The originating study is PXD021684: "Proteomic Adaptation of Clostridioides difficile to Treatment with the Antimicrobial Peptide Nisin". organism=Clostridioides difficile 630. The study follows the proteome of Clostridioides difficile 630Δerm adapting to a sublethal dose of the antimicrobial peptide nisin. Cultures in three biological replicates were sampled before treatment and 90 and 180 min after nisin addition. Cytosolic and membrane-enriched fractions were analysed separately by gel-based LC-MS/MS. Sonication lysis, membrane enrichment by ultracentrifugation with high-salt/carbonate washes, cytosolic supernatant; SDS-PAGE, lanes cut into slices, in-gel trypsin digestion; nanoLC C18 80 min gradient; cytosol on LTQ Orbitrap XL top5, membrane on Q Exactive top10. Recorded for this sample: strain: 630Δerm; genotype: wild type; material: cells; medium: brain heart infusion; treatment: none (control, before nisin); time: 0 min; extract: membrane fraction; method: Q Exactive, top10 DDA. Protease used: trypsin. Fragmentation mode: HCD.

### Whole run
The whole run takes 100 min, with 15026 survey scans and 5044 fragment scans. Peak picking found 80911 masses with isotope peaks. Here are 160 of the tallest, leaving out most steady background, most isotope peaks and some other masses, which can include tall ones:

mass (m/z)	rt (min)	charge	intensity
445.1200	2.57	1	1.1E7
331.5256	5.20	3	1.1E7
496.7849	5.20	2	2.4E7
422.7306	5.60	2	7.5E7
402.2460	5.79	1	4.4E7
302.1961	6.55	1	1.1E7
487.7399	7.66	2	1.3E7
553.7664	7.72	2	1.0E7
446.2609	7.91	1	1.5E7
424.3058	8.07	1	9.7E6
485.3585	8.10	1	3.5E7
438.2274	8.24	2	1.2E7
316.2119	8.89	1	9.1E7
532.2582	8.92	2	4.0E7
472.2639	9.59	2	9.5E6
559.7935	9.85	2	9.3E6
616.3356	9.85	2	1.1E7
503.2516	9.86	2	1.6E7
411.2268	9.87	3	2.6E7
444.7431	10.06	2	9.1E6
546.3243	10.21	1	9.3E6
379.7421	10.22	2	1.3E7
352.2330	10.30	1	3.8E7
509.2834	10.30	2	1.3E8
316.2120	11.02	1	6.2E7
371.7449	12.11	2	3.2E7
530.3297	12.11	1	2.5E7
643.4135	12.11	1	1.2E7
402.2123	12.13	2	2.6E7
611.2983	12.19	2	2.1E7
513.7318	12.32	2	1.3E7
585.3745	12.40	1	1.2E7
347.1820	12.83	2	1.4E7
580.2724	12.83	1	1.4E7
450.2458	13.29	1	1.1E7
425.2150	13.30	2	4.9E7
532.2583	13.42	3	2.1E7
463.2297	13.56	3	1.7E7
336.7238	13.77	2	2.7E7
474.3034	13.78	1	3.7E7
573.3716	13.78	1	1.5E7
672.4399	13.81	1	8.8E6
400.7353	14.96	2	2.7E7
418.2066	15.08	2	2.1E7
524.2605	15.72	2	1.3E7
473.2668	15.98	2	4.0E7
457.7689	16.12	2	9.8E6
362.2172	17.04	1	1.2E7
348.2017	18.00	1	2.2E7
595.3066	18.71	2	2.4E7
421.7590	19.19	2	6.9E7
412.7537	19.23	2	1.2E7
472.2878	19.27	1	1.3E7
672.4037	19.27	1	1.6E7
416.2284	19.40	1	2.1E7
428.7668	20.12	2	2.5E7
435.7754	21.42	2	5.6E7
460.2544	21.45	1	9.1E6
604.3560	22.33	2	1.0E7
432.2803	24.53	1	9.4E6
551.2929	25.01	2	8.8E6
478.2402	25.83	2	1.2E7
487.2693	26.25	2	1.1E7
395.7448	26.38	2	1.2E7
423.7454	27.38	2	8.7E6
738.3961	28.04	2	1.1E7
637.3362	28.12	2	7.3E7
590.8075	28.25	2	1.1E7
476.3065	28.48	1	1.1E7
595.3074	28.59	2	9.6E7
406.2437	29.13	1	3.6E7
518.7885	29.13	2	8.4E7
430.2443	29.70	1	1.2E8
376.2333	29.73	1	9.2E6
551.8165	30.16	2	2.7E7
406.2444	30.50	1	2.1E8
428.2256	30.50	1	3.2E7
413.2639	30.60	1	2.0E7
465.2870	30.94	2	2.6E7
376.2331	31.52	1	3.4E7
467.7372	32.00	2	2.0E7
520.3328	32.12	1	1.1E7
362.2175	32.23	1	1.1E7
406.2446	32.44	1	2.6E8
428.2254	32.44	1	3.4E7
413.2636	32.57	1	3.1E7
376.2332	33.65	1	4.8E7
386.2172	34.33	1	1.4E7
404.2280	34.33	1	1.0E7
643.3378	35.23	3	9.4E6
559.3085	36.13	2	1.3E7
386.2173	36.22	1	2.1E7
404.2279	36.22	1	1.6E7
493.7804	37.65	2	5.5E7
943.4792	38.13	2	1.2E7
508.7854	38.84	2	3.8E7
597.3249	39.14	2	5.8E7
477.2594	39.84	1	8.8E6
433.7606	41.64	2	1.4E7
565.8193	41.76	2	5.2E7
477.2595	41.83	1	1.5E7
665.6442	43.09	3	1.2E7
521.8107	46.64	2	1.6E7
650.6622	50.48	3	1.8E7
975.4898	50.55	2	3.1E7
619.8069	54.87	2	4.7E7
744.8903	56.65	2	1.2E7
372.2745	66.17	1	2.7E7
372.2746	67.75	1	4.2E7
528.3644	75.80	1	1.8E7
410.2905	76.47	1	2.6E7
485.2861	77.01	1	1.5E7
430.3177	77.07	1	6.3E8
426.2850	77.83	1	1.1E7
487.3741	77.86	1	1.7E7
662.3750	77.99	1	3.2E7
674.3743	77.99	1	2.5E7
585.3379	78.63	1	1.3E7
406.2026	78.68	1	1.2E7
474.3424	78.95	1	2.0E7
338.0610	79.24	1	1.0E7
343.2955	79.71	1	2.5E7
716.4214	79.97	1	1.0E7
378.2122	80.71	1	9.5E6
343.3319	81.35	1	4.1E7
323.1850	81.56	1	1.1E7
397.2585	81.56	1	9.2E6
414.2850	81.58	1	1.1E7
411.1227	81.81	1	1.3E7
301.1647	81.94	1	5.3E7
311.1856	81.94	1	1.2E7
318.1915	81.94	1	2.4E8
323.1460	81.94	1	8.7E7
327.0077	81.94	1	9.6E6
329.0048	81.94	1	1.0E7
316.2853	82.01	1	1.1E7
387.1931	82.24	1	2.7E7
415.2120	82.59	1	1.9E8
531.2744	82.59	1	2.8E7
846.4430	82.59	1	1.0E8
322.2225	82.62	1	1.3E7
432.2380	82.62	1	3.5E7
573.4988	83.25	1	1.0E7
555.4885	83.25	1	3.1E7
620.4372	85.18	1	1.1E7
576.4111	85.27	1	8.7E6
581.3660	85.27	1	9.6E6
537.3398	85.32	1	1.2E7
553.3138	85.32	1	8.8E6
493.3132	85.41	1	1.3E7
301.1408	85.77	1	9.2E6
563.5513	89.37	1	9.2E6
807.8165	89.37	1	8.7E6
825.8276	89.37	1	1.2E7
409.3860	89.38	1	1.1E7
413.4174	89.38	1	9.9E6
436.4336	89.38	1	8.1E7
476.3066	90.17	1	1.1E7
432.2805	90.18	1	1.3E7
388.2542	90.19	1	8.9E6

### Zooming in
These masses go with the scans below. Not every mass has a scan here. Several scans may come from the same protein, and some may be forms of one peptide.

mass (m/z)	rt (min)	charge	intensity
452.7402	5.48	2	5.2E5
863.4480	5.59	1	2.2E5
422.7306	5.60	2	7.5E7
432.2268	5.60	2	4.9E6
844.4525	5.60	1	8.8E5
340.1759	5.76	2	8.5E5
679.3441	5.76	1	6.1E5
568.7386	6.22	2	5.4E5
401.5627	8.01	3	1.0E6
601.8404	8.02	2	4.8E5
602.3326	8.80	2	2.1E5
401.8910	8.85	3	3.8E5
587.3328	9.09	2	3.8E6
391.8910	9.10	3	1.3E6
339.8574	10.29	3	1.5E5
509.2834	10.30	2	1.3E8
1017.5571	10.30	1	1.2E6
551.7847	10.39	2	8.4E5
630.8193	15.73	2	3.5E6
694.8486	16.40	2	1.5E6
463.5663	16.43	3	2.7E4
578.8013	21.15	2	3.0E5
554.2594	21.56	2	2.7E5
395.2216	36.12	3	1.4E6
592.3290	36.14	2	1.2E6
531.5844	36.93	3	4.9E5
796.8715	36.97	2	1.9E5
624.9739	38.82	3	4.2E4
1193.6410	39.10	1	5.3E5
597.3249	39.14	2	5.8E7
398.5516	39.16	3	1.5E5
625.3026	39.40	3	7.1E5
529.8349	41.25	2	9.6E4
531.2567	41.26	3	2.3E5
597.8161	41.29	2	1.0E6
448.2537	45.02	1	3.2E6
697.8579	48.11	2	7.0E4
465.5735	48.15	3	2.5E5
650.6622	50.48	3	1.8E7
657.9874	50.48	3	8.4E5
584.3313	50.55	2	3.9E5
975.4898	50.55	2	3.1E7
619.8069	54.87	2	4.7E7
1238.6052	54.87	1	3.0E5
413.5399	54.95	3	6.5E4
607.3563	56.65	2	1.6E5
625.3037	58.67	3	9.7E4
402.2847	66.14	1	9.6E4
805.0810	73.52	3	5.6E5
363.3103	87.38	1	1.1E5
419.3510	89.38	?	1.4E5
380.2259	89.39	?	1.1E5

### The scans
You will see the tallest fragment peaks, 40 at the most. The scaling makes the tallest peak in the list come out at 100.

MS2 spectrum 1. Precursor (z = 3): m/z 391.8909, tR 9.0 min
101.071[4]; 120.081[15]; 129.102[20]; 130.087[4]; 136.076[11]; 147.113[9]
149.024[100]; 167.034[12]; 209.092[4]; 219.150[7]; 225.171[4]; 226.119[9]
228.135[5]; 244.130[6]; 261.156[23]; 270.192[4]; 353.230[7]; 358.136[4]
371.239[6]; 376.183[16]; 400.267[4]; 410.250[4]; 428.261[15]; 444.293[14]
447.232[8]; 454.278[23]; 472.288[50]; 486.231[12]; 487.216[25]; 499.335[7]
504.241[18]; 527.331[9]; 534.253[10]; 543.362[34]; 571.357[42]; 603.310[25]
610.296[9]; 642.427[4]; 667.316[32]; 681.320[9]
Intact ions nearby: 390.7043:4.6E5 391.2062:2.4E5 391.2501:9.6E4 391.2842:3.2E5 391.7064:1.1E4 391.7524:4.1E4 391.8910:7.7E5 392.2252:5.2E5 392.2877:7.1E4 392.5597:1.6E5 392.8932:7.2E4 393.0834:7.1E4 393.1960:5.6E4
Peak annotations: 101.071: imm Q, 129.102: y1-H2O, 130.087: y1-NH3, 147.113: y1, 228.135: b4-NH3²⁺, 244.130: y2-NH3, 261.156: y2, 270.192: b2, 353.230: b3-H2O, 358.136: internal QDN, 371.239: b3, 376.183: y3, 444.293: a4, 454.278: b4-H2O, 472.288: b4, 486.231: y4-H2O, 487.216: y4-NH3, 504.241: y4, 543.362: a5, 571.357: b5, 603.310: y5
Best candidate: RLTTVVQDNK [confident, 99%]

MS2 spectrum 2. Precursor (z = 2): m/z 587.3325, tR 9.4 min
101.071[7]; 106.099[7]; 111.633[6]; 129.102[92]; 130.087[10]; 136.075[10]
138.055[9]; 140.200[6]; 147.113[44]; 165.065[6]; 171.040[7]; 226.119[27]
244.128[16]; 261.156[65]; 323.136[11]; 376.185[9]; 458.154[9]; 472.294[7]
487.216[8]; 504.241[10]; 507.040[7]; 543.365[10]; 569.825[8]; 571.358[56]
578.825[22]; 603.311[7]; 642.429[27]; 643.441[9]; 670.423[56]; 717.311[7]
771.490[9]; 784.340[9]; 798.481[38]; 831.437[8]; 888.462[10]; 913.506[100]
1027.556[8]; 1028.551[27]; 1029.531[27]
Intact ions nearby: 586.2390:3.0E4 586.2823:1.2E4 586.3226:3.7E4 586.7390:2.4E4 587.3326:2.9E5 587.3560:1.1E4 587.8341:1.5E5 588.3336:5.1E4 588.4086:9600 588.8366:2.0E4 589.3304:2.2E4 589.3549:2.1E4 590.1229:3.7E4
Same neutral mass as scan 1, at another charge and at about the same time. Recurring here: that scan's b4, b5, y1, y2, y3, y4 and y5.
Peak annotations: 101.071: imm Q, 129.102: y1-H2O, 130.087: y1-NH3, 147.113: y1, 244.128: y2-NH3, 261.156: y2, 376.185: y3, 472.294: b4, 487.216: y4-NH3, 504.241: y4, 543.365: a5, 571.358: b5, 578.825: precursor-NH3²⁺, 603.311: y5, 642.429: a6, 670.423: b6, 798.481: b7, 913.506: b8, 1027.556: b9
Best candidate: RLTTVVQDNK [confident, 99%]

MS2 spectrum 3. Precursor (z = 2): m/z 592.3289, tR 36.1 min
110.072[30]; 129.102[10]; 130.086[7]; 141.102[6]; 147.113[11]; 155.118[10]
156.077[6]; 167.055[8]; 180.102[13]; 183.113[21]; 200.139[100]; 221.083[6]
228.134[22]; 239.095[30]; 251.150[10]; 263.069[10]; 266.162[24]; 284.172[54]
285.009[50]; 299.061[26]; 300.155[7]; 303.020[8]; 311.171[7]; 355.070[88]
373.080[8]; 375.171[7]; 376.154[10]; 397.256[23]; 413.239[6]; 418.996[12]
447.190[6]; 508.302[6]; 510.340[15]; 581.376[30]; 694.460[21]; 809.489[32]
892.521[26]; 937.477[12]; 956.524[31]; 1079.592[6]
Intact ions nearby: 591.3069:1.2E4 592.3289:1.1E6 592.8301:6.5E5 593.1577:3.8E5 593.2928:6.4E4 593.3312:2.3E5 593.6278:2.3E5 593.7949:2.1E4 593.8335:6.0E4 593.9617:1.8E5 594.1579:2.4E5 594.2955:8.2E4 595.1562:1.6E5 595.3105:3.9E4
Peak annotations: 110.072: imm H, 129.102: y1-H2O, 130.086: y1-NH3, 147.113: y1, 200.139: a2, 228.134: b2, 251.150: internal IH, 263.069: internal M(ox)D, 266.162: y2-H2O, 284.172: y2, 300.155: internal DLA, 311.171: b3-CH4SO, 375.171: b3, 376.154: internal LM(ox)D, 397.256: y3, 413.239: internal DLAI, 447.190: internal M(ox)DLA, 510.340: y4, 581.376: y5, 694.460: y6, 809.489: y7, 892.521: y8-CH4SO, 956.524: y8
Best candidate: NLM(ox)DLAIIHK [confident, 99%]

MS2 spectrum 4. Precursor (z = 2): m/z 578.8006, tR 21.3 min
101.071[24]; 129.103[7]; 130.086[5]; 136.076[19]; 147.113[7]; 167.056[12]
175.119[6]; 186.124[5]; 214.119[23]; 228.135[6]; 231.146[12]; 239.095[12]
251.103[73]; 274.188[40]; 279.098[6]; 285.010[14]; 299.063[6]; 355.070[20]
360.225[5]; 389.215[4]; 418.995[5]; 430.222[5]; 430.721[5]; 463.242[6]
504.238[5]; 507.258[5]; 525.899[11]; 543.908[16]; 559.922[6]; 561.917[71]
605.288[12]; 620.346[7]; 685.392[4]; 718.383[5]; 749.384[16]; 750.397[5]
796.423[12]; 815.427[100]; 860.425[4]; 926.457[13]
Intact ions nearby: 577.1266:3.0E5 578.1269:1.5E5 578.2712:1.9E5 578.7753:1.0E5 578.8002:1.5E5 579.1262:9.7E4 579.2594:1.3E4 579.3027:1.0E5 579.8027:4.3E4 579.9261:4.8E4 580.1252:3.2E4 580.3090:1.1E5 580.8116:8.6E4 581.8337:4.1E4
Peak annotations: 101.071: imm Q, 175.119: y1, 186.124: a3, 214.119: b3, 274.188: y2, 389.215: y3, 463.242: y8-H2O²⁺, 504.238: y4, 605.288: y5, 815.427: y7, 926.457: y8-NH3
Best candidate: GGVQPLTDDVR [confident, 99%]

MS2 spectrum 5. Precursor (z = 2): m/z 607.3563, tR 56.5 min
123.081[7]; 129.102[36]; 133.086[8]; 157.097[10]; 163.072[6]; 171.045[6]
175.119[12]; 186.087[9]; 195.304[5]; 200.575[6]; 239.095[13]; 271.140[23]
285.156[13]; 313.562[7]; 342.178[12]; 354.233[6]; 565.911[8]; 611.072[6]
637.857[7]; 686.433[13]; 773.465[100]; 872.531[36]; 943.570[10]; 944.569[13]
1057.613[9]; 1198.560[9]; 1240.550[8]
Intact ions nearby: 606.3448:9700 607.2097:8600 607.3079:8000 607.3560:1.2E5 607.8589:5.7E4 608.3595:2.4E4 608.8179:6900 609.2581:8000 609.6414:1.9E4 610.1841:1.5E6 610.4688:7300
Peak annotations: 129.102: a2, 157.097: b2, 175.119: y1, 186.087: internal NA, 271.140: b3, 285.156: internal VNA, 342.178: b4, 686.433: y5, 773.465: y6, 872.531: y7, 943.570: y8, 1057.613: y9
Best candidate: GVNAVSWVLIR [confident, 99%]

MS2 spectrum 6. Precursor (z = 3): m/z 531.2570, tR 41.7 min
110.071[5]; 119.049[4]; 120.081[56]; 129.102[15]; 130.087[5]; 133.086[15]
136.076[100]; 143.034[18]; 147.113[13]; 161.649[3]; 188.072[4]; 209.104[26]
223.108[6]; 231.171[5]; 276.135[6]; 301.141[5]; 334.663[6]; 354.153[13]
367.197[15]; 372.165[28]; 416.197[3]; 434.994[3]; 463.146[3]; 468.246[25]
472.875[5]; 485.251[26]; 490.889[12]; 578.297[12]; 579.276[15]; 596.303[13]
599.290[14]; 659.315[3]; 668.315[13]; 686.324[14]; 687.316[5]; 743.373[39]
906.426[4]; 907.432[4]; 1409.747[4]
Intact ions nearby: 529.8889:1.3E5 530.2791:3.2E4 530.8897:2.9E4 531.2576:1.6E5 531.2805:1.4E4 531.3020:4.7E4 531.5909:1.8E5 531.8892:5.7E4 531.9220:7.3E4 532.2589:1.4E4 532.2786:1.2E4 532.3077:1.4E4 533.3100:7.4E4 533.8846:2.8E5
Peak annotations: 110.071: imm H, 120.081: imm F, 129.102: y1-H2O, 130.087: y1-NH3, 136.076: imm Y, 147.113: y1, 209.104: b2, 276.135: internal FQ, 334.663: b6-H2O²⁺, 354.153: b3-H2O, 367.197: y3, 372.165: b3, 416.197: b7-H2O²⁺, 468.246: y4, 485.251: b4, 578.297: y5-H2O, 579.276: y5-NH3, 596.303: y5, 599.290: b5, 668.315: b6-H2O, 686.324: b6, 743.373: y6, 906.426: y7, 907.432: y7+i
Best candidate: HAYLNSYFQTGYK [confident, 99%]

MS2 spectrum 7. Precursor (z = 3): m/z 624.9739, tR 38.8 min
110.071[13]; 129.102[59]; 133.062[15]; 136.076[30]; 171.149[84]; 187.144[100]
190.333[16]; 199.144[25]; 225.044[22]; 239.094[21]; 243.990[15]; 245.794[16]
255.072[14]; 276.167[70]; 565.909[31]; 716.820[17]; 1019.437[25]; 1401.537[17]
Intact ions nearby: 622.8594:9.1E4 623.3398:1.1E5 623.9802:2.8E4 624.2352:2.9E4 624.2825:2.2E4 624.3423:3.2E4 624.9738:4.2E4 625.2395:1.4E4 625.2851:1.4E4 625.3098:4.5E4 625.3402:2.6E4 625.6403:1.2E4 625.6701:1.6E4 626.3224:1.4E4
Peak annotations: 110.071: imm H, 136.076: imm Y, 171.149: a2, 199.144: b2, 276.167: y2, 716.820: y12²⁺, 1019.437: y9
Best candidate: VVLEYHLNVNGEDDTR [probable, 90%]

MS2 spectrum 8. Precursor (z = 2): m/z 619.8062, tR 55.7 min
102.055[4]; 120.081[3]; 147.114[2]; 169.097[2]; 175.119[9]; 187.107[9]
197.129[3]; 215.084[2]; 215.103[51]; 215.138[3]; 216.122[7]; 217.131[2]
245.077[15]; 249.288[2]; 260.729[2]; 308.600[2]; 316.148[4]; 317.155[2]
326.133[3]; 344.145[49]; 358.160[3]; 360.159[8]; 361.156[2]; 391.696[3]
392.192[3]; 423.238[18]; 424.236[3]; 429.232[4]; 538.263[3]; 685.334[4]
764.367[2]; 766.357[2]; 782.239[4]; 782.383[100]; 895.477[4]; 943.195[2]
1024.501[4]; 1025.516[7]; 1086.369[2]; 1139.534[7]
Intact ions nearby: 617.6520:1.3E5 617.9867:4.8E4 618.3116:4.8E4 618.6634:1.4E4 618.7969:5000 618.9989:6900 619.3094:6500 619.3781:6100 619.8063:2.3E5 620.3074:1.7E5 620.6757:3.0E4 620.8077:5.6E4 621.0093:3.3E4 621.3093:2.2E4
Peak annotations: 102.055: imm E, 120.081: imm F, 175.119: y1, 187.107: a2, 215.103: b2, 245.077: internal DE, 316.148: a3, 326.133: b3-H2O, 344.145: b3, 358.160: internal DEI, 391.696: y6²⁺, 423.238: y3, 538.263: y4, 685.334: y5, 764.367: y6-H2O, 782.383: y6, 895.477: y7, 1024.501: y8, 1139.534: y9
Best candidate: VDEIPFDFTR [confident, 99%]

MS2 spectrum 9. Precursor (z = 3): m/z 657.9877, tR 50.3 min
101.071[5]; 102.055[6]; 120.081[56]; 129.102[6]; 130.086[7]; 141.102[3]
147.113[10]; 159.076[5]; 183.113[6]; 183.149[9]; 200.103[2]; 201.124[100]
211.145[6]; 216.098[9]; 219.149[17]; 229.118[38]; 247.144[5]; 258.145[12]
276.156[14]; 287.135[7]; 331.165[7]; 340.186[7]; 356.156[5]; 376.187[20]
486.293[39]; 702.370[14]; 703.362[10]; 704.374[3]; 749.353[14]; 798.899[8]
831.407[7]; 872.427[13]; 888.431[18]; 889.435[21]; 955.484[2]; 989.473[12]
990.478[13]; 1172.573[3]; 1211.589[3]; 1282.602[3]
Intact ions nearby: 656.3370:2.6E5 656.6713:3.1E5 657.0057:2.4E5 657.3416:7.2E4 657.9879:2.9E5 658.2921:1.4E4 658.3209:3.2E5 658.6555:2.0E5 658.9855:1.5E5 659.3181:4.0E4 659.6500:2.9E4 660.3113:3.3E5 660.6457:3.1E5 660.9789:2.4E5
Peak annotations: no ion series assigned
Best candidate: no confident match

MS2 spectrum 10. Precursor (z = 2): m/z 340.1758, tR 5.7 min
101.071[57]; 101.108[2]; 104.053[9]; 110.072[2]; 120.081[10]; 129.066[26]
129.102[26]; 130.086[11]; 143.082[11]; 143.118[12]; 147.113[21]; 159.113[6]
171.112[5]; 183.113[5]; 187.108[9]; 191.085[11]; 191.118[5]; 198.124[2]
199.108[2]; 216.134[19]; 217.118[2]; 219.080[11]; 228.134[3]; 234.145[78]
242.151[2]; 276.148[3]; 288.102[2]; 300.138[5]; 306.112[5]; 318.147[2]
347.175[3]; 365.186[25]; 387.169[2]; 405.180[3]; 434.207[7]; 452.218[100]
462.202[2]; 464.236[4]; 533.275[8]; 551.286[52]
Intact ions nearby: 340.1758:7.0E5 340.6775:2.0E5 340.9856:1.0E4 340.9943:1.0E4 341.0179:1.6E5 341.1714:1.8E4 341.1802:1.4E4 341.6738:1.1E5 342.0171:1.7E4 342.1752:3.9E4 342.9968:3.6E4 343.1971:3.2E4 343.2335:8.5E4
Peak annotations: 101.071: a2, 101.108: imm K, 104.053: imm M, 129.066: b2, 129.102: y1-H2O, 130.086: y1-NH3, 143.118: internal AV-CO, 147.113: y1, 159.113: internal VS-CO, 171.112: internal AV, 187.108: internal VS, 191.085: internal SM-CO, 216.134: y2-H2O, 217.118: y2-NH3, 219.080: internal SM, 228.134: b3, 234.145: y2, 276.148: y5²⁺, 288.102: internal SMS-H2O, 300.138: internal VSM-H2O, 306.112: internal SMS, 318.147: internal VSM, 347.175: y3-H2O, 365.186: y3, 405.180: internal VSMS, 434.207: y4-H2O, 452.218: y4, 533.275: y5-H2O, 551.286: y5
Best candidate: GAVSMSK [confident, 98%]

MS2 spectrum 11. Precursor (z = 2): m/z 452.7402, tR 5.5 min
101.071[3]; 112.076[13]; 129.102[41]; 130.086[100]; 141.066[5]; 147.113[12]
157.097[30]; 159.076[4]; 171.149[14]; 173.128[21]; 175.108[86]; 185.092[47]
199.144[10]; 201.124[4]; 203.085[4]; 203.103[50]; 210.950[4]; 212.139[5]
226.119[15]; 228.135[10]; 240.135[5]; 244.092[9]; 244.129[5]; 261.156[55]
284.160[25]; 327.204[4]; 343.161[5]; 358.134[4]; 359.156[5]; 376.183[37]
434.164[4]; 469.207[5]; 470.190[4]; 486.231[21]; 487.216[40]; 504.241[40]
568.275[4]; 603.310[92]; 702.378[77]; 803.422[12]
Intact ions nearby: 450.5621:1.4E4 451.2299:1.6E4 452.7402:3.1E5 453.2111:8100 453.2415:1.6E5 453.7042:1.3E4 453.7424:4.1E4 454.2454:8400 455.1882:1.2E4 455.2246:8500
Compared with scan 2, the neutral mass is about 269.18 Da lighter. Shared peaks include scan 2's y1, y2, y3, y4 and y5. Moved by the same mass: that scan's b4 to 203.103 (b2 here).
Peak annotations: 101.071: imm Q, 129.102: y1-H2O, 130.086: y1-NH3, 147.113: y1, 171.149: internal VV-CO, 173.128: internal TV-CO, 175.108: a2, 185.092: b2-H2O, 199.144: internal VV, 201.124: internal TV, 203.103: b2, 228.135: internal VQ, 244.092: internal QD, 244.129: y2-NH3, 261.156: y2, 284.160: b3-H2O, 327.204: internal VVQ, 343.161: internal VQD, 358.134: internal QDN, 359.156: y3-NH3, 376.183: y3, 486.231: y4-H2O, 487.216: y4-NH3, 504.241: y4, 603.310: y5, 702.378: y6, 803.422: y7
Best candidate: TTVVQDNK [confident, 99%]

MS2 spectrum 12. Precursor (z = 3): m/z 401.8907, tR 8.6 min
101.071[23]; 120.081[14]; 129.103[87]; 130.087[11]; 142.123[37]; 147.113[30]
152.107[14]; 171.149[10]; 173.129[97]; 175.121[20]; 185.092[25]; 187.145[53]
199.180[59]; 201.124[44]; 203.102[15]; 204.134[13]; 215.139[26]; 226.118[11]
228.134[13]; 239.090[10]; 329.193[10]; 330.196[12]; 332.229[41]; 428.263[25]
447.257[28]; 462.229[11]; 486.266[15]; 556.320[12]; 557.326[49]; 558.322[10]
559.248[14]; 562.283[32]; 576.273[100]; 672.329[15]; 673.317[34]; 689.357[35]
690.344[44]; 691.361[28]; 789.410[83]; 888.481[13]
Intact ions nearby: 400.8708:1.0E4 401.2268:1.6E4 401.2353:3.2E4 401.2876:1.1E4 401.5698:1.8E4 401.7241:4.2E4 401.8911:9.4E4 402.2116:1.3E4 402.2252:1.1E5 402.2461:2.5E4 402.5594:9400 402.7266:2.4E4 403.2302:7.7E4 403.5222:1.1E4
Peak annotations: 101.071: imm Q, 129.103: y1-H2O, 130.087: y1-NH3, 147.113: y1, 187.145: a2, 204.134: y2, 215.139: b2, 332.229: y3, 447.257: y4, 486.266: y9-H2O²⁺, 562.283: y5, 672.329: y6-H2O, 673.317: y6-NH3, 690.344: y6, 789.410: y7, 888.481: y8
Best candidate: LTTVVQDN(deam)KGK [confident, 99%]

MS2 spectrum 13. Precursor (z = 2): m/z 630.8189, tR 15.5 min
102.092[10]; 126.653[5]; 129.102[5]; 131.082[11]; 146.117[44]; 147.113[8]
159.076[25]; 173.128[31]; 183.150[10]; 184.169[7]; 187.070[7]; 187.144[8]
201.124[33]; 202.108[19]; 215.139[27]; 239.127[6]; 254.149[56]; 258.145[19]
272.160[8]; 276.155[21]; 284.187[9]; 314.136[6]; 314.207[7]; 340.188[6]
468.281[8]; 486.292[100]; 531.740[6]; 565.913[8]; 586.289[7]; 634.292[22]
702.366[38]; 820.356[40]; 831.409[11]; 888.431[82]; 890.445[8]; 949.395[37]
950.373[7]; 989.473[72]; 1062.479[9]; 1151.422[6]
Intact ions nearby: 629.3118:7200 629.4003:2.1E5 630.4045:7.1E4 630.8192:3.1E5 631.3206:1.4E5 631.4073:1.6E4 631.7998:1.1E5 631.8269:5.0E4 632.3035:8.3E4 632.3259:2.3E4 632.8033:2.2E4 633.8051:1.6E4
Peak annotations: 129.102: y1-H2O, 131.082: a2, 147.113: y1, 159.076: b2, 173.128: internal SL-CO, 187.070: internal GE, 187.144: internal LT-CO, 201.124: internal SL, 215.139: internal LT, 254.149: b3-H2O, 258.145: y2-H2O, 272.160: b3, 276.155: y2, 314.136: internal SEP, 340.188: internal EPI, 468.281: y4-H2O, 486.292: y4, 586.289: y11-H2O²⁺, 702.366: y6, 831.409: y7, 888.431: y8, 989.473: y9
Best candidate: ASLTGESEPIEK [confident, 99%]

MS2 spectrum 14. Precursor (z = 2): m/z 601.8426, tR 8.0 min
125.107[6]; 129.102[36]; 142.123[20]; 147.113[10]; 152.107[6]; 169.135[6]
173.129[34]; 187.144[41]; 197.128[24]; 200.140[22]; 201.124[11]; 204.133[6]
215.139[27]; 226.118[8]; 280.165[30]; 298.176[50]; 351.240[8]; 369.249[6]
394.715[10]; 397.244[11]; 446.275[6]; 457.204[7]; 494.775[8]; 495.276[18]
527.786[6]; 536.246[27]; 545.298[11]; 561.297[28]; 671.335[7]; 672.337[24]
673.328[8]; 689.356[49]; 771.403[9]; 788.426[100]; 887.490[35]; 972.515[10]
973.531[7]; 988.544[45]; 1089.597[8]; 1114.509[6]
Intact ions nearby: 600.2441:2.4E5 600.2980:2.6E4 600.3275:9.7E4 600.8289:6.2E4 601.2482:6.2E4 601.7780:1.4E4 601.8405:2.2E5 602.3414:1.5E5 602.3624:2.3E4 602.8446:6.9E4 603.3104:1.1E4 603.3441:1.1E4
Against scan 12, the neutral mass is about 0.98 Da lighter. Shared peaks include that scan's b2, y1 and y2. Moved by the same mass: that scan's y4 to 446.275, y5 to 561.297, y6 to 689.356, y7 to 788.426, y8 to 887.490.
Peak annotations: 129.102: y1-H2O, 147.113: y1, 173.129: internal TV-CO, 187.144: a2, 197.128: b2-H2O, 201.124: internal TV, 204.133: y2, 215.139: b2, 298.176: b3-H2O, 394.715: y7²⁺, 397.244: b4-H2O, 446.275: y4, 457.204: internal VQDN, 494.775: y9²⁺, 545.298: y10²⁺, 561.297: y5, 672.337: y6-NH3, 689.356: y6, 771.403: y7-NH3, 788.426: y7, 887.490: y8, 988.544: y9, 1089.597: y10
Best candidate: LTTVVQDNKGK [confident, 99%]

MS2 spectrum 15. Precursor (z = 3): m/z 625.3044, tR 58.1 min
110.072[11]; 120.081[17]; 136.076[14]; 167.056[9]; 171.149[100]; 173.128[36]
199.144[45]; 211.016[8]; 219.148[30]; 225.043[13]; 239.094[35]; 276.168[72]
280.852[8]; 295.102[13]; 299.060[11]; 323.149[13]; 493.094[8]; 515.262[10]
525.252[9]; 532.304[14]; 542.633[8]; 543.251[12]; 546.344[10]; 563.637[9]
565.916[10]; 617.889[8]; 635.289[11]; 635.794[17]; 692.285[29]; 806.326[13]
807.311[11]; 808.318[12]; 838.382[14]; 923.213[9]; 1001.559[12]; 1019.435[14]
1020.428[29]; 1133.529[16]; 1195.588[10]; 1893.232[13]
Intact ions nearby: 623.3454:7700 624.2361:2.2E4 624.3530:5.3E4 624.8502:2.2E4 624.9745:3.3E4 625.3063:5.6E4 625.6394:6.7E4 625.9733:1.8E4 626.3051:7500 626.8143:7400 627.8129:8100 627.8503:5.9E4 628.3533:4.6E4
Compared with scan 7, the neutral mass is about 0.99 Da heavier. Shared peaks include that scan's b2 and y2. Moved by the same mass: that scan's y9 to 1020.428.
Peak annotations: 110.072: imm H, 136.076: imm Y, 171.149: a2, 199.144: b2, 276.168: y2, 635.794: y11²⁺, 692.285: y6, 807.311: y7, 838.382: y14²⁺, 1020.428: y9, 1133.529: y10
Best candidate: VVLEYHLNVN(deam)GEDDTR [possible, 60%]; alternatively VVLEYHLN(deam)VNGEDDTR [unlikely, 30%]

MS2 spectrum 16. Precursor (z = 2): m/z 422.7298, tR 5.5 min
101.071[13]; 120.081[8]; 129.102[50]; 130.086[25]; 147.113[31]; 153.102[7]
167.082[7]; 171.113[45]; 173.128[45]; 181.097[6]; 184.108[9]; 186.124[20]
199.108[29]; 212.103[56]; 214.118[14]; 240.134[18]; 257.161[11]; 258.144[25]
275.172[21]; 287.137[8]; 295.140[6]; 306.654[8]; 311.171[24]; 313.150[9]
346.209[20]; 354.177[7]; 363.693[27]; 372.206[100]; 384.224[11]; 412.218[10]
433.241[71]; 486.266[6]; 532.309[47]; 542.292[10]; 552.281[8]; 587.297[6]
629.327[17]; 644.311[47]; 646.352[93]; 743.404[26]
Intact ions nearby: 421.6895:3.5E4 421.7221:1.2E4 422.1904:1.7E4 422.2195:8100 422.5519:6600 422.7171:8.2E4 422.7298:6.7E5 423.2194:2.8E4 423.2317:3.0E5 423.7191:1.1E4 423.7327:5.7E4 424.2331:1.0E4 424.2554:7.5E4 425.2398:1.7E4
Peak annotations: 101.071: imm Q, 129.102: y1-H2O, 130.086: y1-NH3, 147.113: y1, 171.113: a2, 181.097: b2-H2O, 184.108: internal PN-CO, 186.124: internal NV-CO, 199.108: b2, 212.103: internal PN, 214.118: internal NV, 257.161: y2-H2O, 258.144: y2-NH3, 275.172: y2, 287.137: internal SAQ, 295.140: b3-H2O, 311.171: internal PNV, 313.150: b3, 346.209: y3, 363.693: y7-NH3²⁺, 372.206: y7²⁺, 384.224: a4, 412.218: b4, 433.241: y4, 532.309: y5, 552.281: b6-H2O, 629.327: y6-NH3, 646.352: y6, 743.404: y7
Best candidate: TPNVSAQK [confident, 99%]

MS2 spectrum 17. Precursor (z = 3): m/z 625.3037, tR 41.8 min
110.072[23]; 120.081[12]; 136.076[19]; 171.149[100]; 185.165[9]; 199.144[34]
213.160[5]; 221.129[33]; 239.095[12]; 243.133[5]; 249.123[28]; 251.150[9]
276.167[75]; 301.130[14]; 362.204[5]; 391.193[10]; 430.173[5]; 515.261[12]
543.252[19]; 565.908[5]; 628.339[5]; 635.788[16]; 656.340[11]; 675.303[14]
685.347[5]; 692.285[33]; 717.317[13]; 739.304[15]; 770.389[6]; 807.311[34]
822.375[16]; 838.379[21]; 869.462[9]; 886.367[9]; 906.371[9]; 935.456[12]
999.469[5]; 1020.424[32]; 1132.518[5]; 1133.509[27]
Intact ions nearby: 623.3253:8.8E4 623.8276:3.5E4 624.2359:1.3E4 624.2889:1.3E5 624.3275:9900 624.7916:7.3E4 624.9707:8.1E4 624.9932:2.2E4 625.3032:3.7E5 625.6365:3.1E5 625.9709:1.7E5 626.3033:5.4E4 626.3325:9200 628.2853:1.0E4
Compared with scan 7, this peptide measures about 0.99 Da heavier. The peaks in common include scan 7's b2 and y2. Shifted by that mass, divided by the ion's charge: that scan's y9 to 1020.424, y12²⁺ to 717.317.
Peak annotations: 110.072: imm H, 136.076: imm Y, 171.149: a2, 185.165: internal VL-CO, 199.144: b2, 213.160: internal VL, 243.133: internal LE, 251.150: internal HL, 276.167: y2, 301.130: internal YH, 391.193: y3, 430.173: internal EYH, 543.252: internal LEYH, 635.788: y11²⁺, 692.285: y6, 717.317: y12²⁺, 807.311: y7, 838.379: y14²⁺, 906.371: y8, 1020.424: y9, 1133.509: y10
Best candidate: VVLEYHLNVN(deam)GEDDTR [confident, 99%]

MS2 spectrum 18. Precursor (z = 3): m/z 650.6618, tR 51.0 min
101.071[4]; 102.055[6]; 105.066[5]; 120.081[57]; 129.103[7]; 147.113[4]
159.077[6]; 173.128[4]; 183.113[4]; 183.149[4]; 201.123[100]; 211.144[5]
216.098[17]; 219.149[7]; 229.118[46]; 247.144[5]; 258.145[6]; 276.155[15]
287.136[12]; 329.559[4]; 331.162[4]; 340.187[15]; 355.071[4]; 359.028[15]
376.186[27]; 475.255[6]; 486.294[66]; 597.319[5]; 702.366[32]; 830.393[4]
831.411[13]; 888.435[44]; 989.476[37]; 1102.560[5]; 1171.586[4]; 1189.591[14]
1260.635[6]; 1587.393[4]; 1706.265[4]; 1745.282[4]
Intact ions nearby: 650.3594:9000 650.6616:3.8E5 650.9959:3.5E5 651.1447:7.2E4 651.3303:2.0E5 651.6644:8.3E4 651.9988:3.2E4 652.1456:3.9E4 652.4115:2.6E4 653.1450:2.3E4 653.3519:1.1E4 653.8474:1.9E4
Compared with scan 13, this peptide measures about 689.34 Da heavier. Shared peaks include that scan's y1, y2, y4, y6, y7, y8 and y9.
Peak annotations: 101.071: imm Q, 102.055: imm E, 120.081: imm F, 129.103: y1-H2O, 147.113: y1, 159.077: internal AS, 183.149: internal PI-CO, 201.123: a2, 211.144: internal PI, 216.098: internal SQ, 219.149: internal FV-CO, 229.118: b2, 247.144: internal FV, 258.145: y2-H2O, 276.155: y2, 287.136: internal SQA, 340.187: internal EPI, 376.186: b3, 475.255: b4, 486.294: y4, 597.319: y5-H2O, 702.366: y6, 830.393: b8-H2O, 831.411: y7, 888.435: y8, 989.476: y9, 1102.560: y10, 1171.586: y11-H2O, 1189.591: y11, 1260.635: y12
Best candidate: DLFVSQASLTGESEPIEK [confident, 99%]

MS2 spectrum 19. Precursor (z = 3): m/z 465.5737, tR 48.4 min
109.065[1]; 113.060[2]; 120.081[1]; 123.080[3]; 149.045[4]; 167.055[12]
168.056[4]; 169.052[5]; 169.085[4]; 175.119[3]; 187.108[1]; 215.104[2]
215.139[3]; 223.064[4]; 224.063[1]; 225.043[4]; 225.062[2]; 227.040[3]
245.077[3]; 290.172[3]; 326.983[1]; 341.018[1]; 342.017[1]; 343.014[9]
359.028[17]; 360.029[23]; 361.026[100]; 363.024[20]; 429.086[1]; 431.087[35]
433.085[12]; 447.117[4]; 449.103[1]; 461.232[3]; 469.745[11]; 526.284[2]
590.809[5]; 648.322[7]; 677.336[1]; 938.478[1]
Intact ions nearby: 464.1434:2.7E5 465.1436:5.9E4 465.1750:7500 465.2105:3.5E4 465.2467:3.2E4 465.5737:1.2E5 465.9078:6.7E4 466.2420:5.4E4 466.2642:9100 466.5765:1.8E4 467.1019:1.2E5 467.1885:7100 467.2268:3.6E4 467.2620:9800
Compared with scan 8, the neutral mass is about 156.10 Da heavier. Recurring here: scan 8's b2 and y1. Moved by the same mass, divided by the ion's charge: scan 8's y6 to 938.478 (y7 here), y6²⁺ to 469.745 (y7²⁺ here).
Peak annotations: 120.081: imm F, 175.119: y1, 187.108: a2, 215.104: b2, 290.172: y4²⁺, 461.232: y7-NH3²⁺, 469.745: y7²⁺, 526.284: y8²⁺, 590.809: y9²⁺, 648.322: y10²⁺, 677.336: y5-NH3, 938.478: y7
Best candidate: VDEIPFDFTRR [probable, 90%]

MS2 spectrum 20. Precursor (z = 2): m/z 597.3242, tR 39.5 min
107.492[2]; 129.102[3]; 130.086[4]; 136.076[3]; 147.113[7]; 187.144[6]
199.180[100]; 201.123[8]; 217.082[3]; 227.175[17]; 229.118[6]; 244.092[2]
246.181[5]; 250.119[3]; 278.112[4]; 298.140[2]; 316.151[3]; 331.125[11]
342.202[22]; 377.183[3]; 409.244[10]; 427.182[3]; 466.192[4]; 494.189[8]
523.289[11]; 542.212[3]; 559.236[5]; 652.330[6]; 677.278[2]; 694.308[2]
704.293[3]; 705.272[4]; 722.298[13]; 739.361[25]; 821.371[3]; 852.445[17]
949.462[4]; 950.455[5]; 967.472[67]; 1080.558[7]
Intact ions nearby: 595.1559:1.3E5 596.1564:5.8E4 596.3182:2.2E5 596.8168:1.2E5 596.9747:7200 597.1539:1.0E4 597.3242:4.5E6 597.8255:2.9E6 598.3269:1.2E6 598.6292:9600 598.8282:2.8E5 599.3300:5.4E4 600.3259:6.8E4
Peak annotations: 129.102: y1-H2O, 130.086: y1-NH3, 136.076: imm Y, 147.113: y1, 199.180: a2, 201.123: internal LS, 217.082: internal SE, 227.175: b2, 229.118: internal ID, 244.092: internal EN, 246.181: y2, 250.119: internal NY-CO, 278.112: internal NY, 298.140: internal DLS-H2O, 316.151: internal DLS, 331.125: internal SEN, 342.202: b3, 377.183: internal NYV, 409.244: y3, 494.189: internal SENY, 523.289: y4, 652.330: y5, 739.361: y6, 852.445: y7, 949.462: y8-H2O, 950.455: y8-NH3, 967.472: y8, 1080.558: y9
Best candidate: LIDLSENYVK [confident, 99%]

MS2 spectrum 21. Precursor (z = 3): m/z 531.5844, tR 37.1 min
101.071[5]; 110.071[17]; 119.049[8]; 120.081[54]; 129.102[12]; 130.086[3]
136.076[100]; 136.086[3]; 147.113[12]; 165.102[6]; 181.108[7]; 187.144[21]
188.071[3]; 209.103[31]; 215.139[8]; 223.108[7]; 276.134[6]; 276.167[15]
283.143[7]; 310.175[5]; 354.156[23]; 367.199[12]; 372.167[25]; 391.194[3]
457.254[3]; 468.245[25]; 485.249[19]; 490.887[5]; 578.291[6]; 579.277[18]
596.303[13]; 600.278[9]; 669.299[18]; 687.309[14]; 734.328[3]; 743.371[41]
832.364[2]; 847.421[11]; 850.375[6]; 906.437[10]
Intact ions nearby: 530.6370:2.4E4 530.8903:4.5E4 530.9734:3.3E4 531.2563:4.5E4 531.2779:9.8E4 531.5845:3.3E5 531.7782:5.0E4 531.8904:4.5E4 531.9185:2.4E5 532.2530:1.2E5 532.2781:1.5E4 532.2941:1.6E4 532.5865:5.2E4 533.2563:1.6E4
Relative to scan 6, this peptide measures about 0.98 Da heavier. The peaks in common include scan 6's b3, b4, y1, y3, y4, y5, y6 and y7. Moved by the same mass: that scan's b5 to 600.278, b6 to 687.309.
Peak annotations: 101.071: imm Q, 110.071: imm H, 120.081: imm F, 129.102: y1-H2O, 130.086: y1-NH3, 136.076: imm Y, 147.113: y1, 181.108: a2, 209.103: b2, 276.134: internal FQ, 310.175: y2, 354.156: b3-H2O, 367.199: y3, 372.167: b3, 457.254: a4, 468.245: y4, 485.249: b4, 578.291: y5-H2O, 579.277: y5-NH3, 596.303: y5, 600.278: b5, 669.299: b6-H2O, 687.309: b6, 743.371: y6, 832.364: b7-H2O, 850.375: b7, 906.437: y7
Best candidate: HAYLN(deam)SYFQTGYK [confident, 99%]

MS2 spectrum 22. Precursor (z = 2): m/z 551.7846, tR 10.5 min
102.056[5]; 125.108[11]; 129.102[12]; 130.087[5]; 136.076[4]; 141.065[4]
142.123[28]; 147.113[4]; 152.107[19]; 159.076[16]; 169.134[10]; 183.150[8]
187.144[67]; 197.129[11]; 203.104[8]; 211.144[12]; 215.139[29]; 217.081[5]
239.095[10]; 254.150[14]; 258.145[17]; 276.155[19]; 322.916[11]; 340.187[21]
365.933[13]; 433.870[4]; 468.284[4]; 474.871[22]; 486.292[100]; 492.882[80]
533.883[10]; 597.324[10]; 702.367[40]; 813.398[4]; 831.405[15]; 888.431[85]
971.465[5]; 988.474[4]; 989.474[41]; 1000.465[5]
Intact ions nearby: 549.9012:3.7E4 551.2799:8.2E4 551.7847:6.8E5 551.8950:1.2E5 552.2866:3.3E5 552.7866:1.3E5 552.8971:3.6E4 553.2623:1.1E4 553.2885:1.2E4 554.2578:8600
Compared with scan 13, this peptide measures about 158.07 Da lighter. Shared peaks include scan 13's y1, y2, y4, y6, y7, y8 and y9.
Peak annotations: 102.056: imm E, 129.102: y1-H2O, 130.087: y1-NH3, 141.065: internal TG-H2O, 147.113: y1, 159.076: internal TG, 183.150: internal PI-CO, 187.144: a2, 197.129: b2-H2O, 211.144: internal PI, 215.139: b2, 217.081: internal ES, 254.150: b3-H2O, 258.145: y2-H2O, 276.155: y2, 340.187: internal EPI, 468.284: y4-H2O, 486.292: y4, 597.324: y5-H2O, 702.367: y6, 813.398: y7-H2O, 831.405: y7, 888.431: y8, 971.465: y9-H2O, 989.474: y9
Best candidate: LTGESEPIEK [confident, 99%]

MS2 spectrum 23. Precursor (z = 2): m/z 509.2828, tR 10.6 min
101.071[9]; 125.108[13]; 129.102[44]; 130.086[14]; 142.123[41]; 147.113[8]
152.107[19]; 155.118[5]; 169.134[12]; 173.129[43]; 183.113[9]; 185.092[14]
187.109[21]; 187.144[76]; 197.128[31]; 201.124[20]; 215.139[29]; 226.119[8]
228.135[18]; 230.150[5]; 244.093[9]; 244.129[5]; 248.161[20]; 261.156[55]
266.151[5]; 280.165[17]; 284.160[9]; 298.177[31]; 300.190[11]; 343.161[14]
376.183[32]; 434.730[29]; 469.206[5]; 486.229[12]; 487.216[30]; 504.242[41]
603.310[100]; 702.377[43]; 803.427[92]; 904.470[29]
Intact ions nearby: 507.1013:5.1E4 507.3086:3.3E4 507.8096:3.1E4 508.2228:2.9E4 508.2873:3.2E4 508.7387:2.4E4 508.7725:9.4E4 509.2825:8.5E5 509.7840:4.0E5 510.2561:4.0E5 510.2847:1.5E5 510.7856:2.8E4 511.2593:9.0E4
Compared with scan 11, this peptide measures about 113.09 Da heavier. Shared peaks include scan 11's y1, y2, y3, y4, y5, y6 and y7.
Peak annotations: 101.071: imm Q, 129.102: y1-H2O, 130.086: y1-NH3, 147.113: y1, 173.129: internal TV-CO, 183.113: internal TV-H2O, 187.144: a2, 197.128: b2-H2O, 201.124: internal TV, 215.139: b2, 228.135: internal VQ, 244.093: internal QD, 244.129: y2-NH3, 261.156: y2, 298.177: b3-H2O, 300.190: internal TVV, 343.161: internal VQD, 376.183: y3, 486.229: y4-H2O, 487.216: y4-NH3, 504.242: y4, 603.310: y5, 702.377: y6, 803.427: y7, 904.470: y8
Best candidate: LTTVVQDNK [confident, 99%]

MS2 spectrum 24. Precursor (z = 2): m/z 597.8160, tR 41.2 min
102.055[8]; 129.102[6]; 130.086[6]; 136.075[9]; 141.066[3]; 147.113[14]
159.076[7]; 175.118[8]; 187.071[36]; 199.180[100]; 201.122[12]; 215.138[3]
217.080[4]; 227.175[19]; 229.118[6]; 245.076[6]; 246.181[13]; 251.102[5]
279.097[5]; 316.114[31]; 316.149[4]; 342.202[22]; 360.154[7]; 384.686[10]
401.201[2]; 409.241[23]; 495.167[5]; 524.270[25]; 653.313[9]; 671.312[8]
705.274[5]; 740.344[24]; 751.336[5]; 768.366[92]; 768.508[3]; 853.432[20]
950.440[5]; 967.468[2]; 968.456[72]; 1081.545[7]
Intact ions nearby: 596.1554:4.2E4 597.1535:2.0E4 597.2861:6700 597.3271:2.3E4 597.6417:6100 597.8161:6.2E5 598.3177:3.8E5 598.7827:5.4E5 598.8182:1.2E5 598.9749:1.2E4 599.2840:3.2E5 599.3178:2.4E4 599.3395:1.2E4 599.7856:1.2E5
Compared with scan 20, the neutral mass is about 0.98 Da heavier. The peaks in common include scan 20's b2, b3, y1, y2 and y3. Shifted by that mass: scan 20's y4 to 524.270, y5 to 653.313, y6 to 740.344, y7 to 853.432, y8 to 968.456.
Peak annotations: 102.055: imm E, 129.102: y1-H2O, 130.086: y1-NH3, 136.075: imm Y, 147.113: y1, 199.180: a2, 201.122: internal LS, 217.080: internal SE, 227.175: b2, 229.118: internal ID, 245.076: internal EN(deam), 246.181: y2, 251.102: internal N(deam)Y-CO, 279.097: internal N(deam)Y, 316.149: internal DLS, 342.202: b3, 409.241: y3, 524.270: y4, 653.313: y5, 740.344: y6, 853.432: y7, 950.440: y8-H2O, 968.456: y8, 1081.545: y9
Best candidate: LIDLSEN(deam)YVK [confident, 99%]

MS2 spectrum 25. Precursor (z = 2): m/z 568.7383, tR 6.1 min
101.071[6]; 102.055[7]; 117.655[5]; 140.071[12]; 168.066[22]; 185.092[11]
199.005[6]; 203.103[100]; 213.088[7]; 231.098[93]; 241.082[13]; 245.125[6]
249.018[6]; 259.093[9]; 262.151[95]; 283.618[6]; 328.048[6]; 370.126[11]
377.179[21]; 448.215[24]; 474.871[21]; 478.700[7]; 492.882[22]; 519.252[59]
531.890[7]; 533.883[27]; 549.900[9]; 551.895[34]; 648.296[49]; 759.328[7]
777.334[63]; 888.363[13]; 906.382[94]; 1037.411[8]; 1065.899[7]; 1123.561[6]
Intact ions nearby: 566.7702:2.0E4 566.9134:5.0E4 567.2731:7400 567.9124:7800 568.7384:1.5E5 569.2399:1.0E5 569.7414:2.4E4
Peak annotations: 102.055: imm E, 203.103: a2, 213.088: b2-H2O, 231.098: b2, 241.082: internal EE-H2O, 245.125: y2-NH3, 259.093: internal EE, 262.151: y2, 377.179: y3, 448.215: y4, 519.252: y5, 648.296: y6, 759.328: y7-H2O, 777.334: y7, 888.363: y8-H2O, 906.382: y8
Best candidate: TEEEEAADSR [confident, 99%]

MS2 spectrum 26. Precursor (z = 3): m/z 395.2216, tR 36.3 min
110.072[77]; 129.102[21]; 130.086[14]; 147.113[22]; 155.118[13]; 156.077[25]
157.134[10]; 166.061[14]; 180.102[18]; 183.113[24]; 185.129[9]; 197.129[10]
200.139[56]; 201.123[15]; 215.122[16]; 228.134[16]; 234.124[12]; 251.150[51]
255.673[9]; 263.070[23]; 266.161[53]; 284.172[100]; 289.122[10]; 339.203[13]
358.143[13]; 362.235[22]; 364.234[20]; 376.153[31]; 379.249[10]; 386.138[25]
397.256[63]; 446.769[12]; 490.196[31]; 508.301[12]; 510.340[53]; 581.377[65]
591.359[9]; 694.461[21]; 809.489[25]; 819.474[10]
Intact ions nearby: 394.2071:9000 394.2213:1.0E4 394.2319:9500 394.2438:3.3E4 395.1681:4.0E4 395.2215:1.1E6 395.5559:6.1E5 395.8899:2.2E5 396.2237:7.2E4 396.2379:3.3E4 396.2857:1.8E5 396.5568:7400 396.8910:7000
The same neutral mass as scan 3, at another charge and at about the same time. The peaks in common include that scan's b2, y1, y2, y3, y4, y5, y6 and y7.
Peak annotations: 110.072: imm H, 129.102: y1-H2O, 130.086: y1-NH3, 147.113: y1, 157.134: internal LA-CO, 185.129: internal LA, 200.139: a2, 228.134: b2, 251.150: internal IH, 255.673: y4²⁺, 263.070: internal M(ox)D, 266.161: y2-H2O, 284.172: y2, 358.143: b3-NH3, 364.234: internal IIH, 376.153: internal LM(ox)D, 397.256: y3, 490.196: b4, 510.340: y4, 581.377: y5, 694.461: y6, 809.489: y7
Best candidate: NLM(ox)DLAIIHK [confident, 99%]

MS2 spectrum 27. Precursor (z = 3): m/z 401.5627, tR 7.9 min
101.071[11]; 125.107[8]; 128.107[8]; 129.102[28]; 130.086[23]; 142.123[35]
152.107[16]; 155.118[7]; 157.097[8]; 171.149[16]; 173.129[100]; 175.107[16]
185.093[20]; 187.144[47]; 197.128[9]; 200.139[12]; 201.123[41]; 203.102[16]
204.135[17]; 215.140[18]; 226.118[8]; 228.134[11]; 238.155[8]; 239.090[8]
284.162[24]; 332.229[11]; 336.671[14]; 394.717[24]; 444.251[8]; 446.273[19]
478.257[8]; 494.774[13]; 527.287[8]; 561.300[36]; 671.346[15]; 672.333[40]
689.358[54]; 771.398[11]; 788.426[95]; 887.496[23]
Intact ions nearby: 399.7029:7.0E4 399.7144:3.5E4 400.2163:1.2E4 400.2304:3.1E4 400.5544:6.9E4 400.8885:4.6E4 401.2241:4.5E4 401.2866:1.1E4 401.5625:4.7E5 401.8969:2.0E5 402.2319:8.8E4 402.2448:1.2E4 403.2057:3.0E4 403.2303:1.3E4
The same neutral mass as scan 14, in a different charge state and at about the same time. Shared peaks include that scan's y2, y4, y5, y6, y7, y7²⁺, y8 and y9²⁺.
Peak annotations: 101.071: imm Q, 129.102: y1-H2O, 130.086: y1-NH3, 173.129: internal TV-CO, 175.107: internal TT-CO, 185.093: internal TT-H2O, 187.144: a2, 197.128: b2-H2O, 200.139: internal VQ-CO, 201.123: internal TV, 203.102: internal TT, 204.135: y2, 215.140: b2, 228.134: internal VQ, 332.229: y3, 336.671: y6-NH3²⁺, 394.717: y7²⁺, 444.251: y8²⁺, 446.273: y4, 494.774: y9²⁺, 561.300: y5, 671.346: y6-H2O, 672.333: y6-NH3, 689.358: y6, 771.398: y7-NH3, 788.426: y7, 887.496: y8
Best candidate: LTTVVQDNKGK [confident, 99%]

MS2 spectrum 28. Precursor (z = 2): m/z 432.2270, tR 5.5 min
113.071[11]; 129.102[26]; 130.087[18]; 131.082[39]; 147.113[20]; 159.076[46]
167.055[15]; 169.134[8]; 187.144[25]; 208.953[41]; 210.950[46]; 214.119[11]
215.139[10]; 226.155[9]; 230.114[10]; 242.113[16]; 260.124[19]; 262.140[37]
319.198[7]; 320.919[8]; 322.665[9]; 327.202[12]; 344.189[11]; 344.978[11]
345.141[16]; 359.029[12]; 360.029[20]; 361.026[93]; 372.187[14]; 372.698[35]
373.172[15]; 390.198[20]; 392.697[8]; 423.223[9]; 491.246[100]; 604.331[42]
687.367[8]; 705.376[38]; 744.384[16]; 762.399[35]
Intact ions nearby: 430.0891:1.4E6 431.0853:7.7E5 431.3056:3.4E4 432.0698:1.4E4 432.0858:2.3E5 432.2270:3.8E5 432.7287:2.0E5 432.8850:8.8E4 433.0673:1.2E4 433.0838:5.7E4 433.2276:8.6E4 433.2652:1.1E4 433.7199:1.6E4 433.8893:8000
Peak annotations: 129.102: y1-H2O, 130.087: y1-NH3, 131.082: a2, 147.113: y1, 159.076: b2, 187.144: internal TL-CO, 215.139: internal TL, 230.114: internal TQ, 242.113: b3-H2O, 260.124: b3, 262.140: y2, 344.189: y6-H2O²⁺, 345.141: internal TQD, 372.187: y3-H2O, 372.698: y7-H2O²⁺, 373.172: y3-NH3, 390.198: y3, 423.223: precursor-H2O²⁺, 491.246: y4, 604.331: y5, 687.367: y6-H2O, 705.376: y6, 744.384: y7-H2O, 762.399: y7
Best candidate: TGTLTQDK [confident, 99%]

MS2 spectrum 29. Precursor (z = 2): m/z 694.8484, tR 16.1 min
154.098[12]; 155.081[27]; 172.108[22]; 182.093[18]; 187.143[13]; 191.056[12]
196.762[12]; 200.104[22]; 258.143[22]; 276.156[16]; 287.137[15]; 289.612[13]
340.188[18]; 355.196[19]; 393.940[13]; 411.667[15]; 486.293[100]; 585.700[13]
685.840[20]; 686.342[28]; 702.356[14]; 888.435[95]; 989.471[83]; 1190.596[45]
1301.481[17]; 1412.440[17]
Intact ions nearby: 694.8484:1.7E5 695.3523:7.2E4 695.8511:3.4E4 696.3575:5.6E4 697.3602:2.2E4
Relative to scan 13, the neutral mass is about 128.06 Da heavier. Recurring here: scan 13's y2, y4, y6, y8 and y9. Shifted by that mass: that scan's b2 to 287.137 (b3 here).
Peak annotations: 172.108: a2, 182.093: b2-H2O, 200.104: b2, 258.143: y2-H2O, 276.156: y2, 287.137: b3, 340.188: internal EPI, 486.293: y4, 685.840: precursor-H2O²⁺, 686.342: precursor-NH3²⁺, 702.356: y6, 888.435: y8, 989.471: y9
Best candidate: QASLTGESEPIEK [confident, 99%]

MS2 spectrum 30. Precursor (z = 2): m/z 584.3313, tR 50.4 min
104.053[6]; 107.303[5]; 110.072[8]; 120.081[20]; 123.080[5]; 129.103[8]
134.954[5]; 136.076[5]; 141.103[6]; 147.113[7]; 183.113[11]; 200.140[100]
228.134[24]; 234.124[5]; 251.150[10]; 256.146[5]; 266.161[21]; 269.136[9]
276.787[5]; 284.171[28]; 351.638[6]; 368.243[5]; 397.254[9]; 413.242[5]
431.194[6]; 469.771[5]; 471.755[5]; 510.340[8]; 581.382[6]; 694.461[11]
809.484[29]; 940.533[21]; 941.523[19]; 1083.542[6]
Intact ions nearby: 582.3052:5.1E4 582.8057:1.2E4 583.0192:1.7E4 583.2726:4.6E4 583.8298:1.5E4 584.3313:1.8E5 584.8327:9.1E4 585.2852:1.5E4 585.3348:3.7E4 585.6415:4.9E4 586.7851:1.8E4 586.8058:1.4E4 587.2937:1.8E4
Against scan 26, this peptide measures about 15.99 Da lighter. Shared peaks include scan 26's b2, y1, y2, y3, y4, y5, y6 and y7.
Peak annotations: 104.053: imm M, 110.072: imm H, 129.103: y1-H2O, 147.113: y1, 200.140: a2, 228.134: b2, 251.150: internal IH, 266.161: y2-H2O, 284.171: y2, 397.254: y3, 413.242: internal DLAI, 431.194: internal MDLA, 510.340: y4, 581.382: y5, 694.461: y6, 809.484: y7, 940.533: y8
Best candidate: NLMDLAIIHK [confident, 99%]

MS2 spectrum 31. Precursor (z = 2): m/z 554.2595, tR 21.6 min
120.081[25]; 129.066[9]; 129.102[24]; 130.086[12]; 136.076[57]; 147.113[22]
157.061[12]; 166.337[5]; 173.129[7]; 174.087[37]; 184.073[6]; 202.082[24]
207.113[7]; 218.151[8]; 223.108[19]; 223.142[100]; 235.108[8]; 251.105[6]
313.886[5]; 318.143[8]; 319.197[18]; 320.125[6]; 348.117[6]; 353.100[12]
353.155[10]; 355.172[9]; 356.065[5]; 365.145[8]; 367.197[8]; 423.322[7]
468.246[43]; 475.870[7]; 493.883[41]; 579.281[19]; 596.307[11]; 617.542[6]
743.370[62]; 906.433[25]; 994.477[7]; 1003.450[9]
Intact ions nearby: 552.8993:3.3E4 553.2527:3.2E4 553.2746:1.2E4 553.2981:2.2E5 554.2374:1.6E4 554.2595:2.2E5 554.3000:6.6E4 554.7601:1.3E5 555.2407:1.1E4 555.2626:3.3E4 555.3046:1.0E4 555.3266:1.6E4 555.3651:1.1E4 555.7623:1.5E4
Against scan 6, the neutral mass is about 484.24 Da lighter. The peaks in common include scan 6's y1, y3, y4, y5, y6 and y7. Shifted by that mass: that scan's b6 to 202.082 (b2 here).
Peak annotations: 120.081: imm F, 129.102: y1-H2O, 130.086: y1-NH3, 136.076: imm Y, 147.113: y1, 174.087: a2, 184.073: b2-H2O, 202.082: b2, 223.108: internal SY-CO, 251.105: internal SY, 348.117: b3-NH3, 365.145: b3, 367.197: y3, 468.246: y4, 579.281: y5-NH3, 596.307: y5, 743.370: y6, 906.433: y7
Best candidate: NSYFQTGYK [confident, 99%]

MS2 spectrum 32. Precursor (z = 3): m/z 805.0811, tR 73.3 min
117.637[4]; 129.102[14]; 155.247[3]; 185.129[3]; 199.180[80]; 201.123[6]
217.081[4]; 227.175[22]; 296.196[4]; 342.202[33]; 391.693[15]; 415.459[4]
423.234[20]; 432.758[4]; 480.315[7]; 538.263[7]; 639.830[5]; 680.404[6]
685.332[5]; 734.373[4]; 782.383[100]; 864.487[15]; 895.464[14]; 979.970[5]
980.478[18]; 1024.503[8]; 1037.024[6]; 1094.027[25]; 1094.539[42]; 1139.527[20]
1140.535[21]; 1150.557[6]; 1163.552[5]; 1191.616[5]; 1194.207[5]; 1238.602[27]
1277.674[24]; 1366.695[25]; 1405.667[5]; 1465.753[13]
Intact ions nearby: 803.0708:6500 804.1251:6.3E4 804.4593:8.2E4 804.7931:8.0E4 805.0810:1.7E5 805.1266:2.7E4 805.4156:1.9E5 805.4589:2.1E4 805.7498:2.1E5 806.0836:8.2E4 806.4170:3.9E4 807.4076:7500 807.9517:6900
Compared with scan 8, this peptide measures about 1174.62 Da heavier. Recurring here: scan 8's y3, y4, y5, y6, y6²⁺, y7, y8 and y9.
Peak annotations: 199.180: a2, 201.123: internal LS, 217.081: internal SE, 227.175: b2, 342.202: b3, 391.693: y6²⁺, 423.234: y3, 538.263: y4, 685.332: y5, 782.383: y6, 895.464: y7, 979.970: y16²⁺, 1024.503: y8, 1094.027: y18²⁺, 1139.527: y9, 1140.535: y9+i, 1150.557: y19²⁺, 1238.602: y10, 1366.695: y11, 1465.753: y12
Best candidate: LIDLSENYVKVDEIPFDFTR [confident, 99%]

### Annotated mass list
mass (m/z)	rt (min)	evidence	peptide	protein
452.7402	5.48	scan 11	TTVVQDNK	mgtA
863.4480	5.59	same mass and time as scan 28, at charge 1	TGTLTQDK	mgtA
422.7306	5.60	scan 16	TPNVSAQK	mgtA
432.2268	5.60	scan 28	TGTLTQDK	mgtA
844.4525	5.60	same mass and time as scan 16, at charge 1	TPNVSAQK	mgtA
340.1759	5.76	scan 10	GAVSMSK	mgtA
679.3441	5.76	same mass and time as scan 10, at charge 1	GAVSMSK	mgtA
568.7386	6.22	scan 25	TEEEEAADSR	mgtA
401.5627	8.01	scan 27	LTTVVQDNKGK	mgtA
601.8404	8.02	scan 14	LTTVVQDNKGK	mgtA
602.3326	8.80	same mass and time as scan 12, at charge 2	LTTVVQDN(deam)KGK	mgtA
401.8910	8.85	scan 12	LTTVVQDN(deam)KGK	mgtA
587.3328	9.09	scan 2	RLTTVVQDNK	mgtA
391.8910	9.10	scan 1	RLTTVVQDNK	mgtA
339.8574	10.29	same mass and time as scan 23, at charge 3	LTTVVQDNK	mgtA
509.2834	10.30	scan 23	LTTVVQDNK	mgtA
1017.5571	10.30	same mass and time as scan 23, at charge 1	LTTVVQDNK	mgtA
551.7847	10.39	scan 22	LTGESEPIEK	mgtA
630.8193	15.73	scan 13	ASLTGESEPIEK	mgtA
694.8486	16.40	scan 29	QASLTGESEPIEK	mgtA
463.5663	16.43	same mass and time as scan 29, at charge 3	QASLTGESEPIEK	mgtA
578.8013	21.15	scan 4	GGVQPLTDDVR	mgtA
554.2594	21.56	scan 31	NSYFQTGYK	mgtA
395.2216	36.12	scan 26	NLM(ox)DLAIIHK	mgtA
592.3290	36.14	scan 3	NLM(ox)DLAIIHK	mgtA
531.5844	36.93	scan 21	HAYLN(deam)SYFQTGYK	mgtA
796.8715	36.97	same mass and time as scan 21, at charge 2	HAYLN(deam)SYFQTGYK	mgtA
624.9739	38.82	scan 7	VVLEYHLNVNGEDDTR	mgtA
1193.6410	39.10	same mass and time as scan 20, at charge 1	LIDLSENYVK	mgtA
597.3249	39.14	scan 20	LIDLSENYVK	mgtA
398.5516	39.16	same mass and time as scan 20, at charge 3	LIDLSENYVK	mgtA
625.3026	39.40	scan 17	VVLEYHLNVN(deam)GEDDTR	mgtA
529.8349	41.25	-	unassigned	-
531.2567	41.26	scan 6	HAYLNSYFQTGYK	mgtA
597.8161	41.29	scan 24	LIDLSEN(deam)YVK	mgtA
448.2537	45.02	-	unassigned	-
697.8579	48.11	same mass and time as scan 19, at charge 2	VDEIPFDFTRR	mgtA
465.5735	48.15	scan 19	VDEIPFDFTRR	mgtA
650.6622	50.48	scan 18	DLFVSQASLTGESEPIEK	mgtA
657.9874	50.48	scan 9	unassigned	-
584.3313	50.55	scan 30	NLMDLAIIHK	mgtA
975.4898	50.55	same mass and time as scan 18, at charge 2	DLFVSQASLTGESEPIEK	mgtA
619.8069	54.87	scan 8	VDEIPFDFTR	mgtA
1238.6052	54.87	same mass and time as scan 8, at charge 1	VDEIPFDFTR	mgtA
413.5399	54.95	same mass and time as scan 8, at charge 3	VDEIPFDFTR	mgtA
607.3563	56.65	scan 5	GVNAVSWVLIR	mgtA
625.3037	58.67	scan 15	VVLEYHLNVN(deam)GEDDTR (site uncertain)	mgtA
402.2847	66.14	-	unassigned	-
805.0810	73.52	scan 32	LIDLSENYVKVDEIPFDFTR	mgtA
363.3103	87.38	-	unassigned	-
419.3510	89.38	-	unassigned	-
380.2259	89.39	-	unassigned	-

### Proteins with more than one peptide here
- Scans 1, 2, 3, 4, 5, 6, 7, 8, 10, 11, 12, 13, 14, 15, 16, 17, 18, 19, 20, 21, 22, 23, 24, 25, 26, 27, 28, 29, 30, 31 and 32: 22 peptides of Magnesium-transporting ATPase, P-type 1 (mgtA, Q180M0). These scans cover residues 200-225, 278-288, 338-344, 369-392, 396-461 and 484-494 of its 921 residues.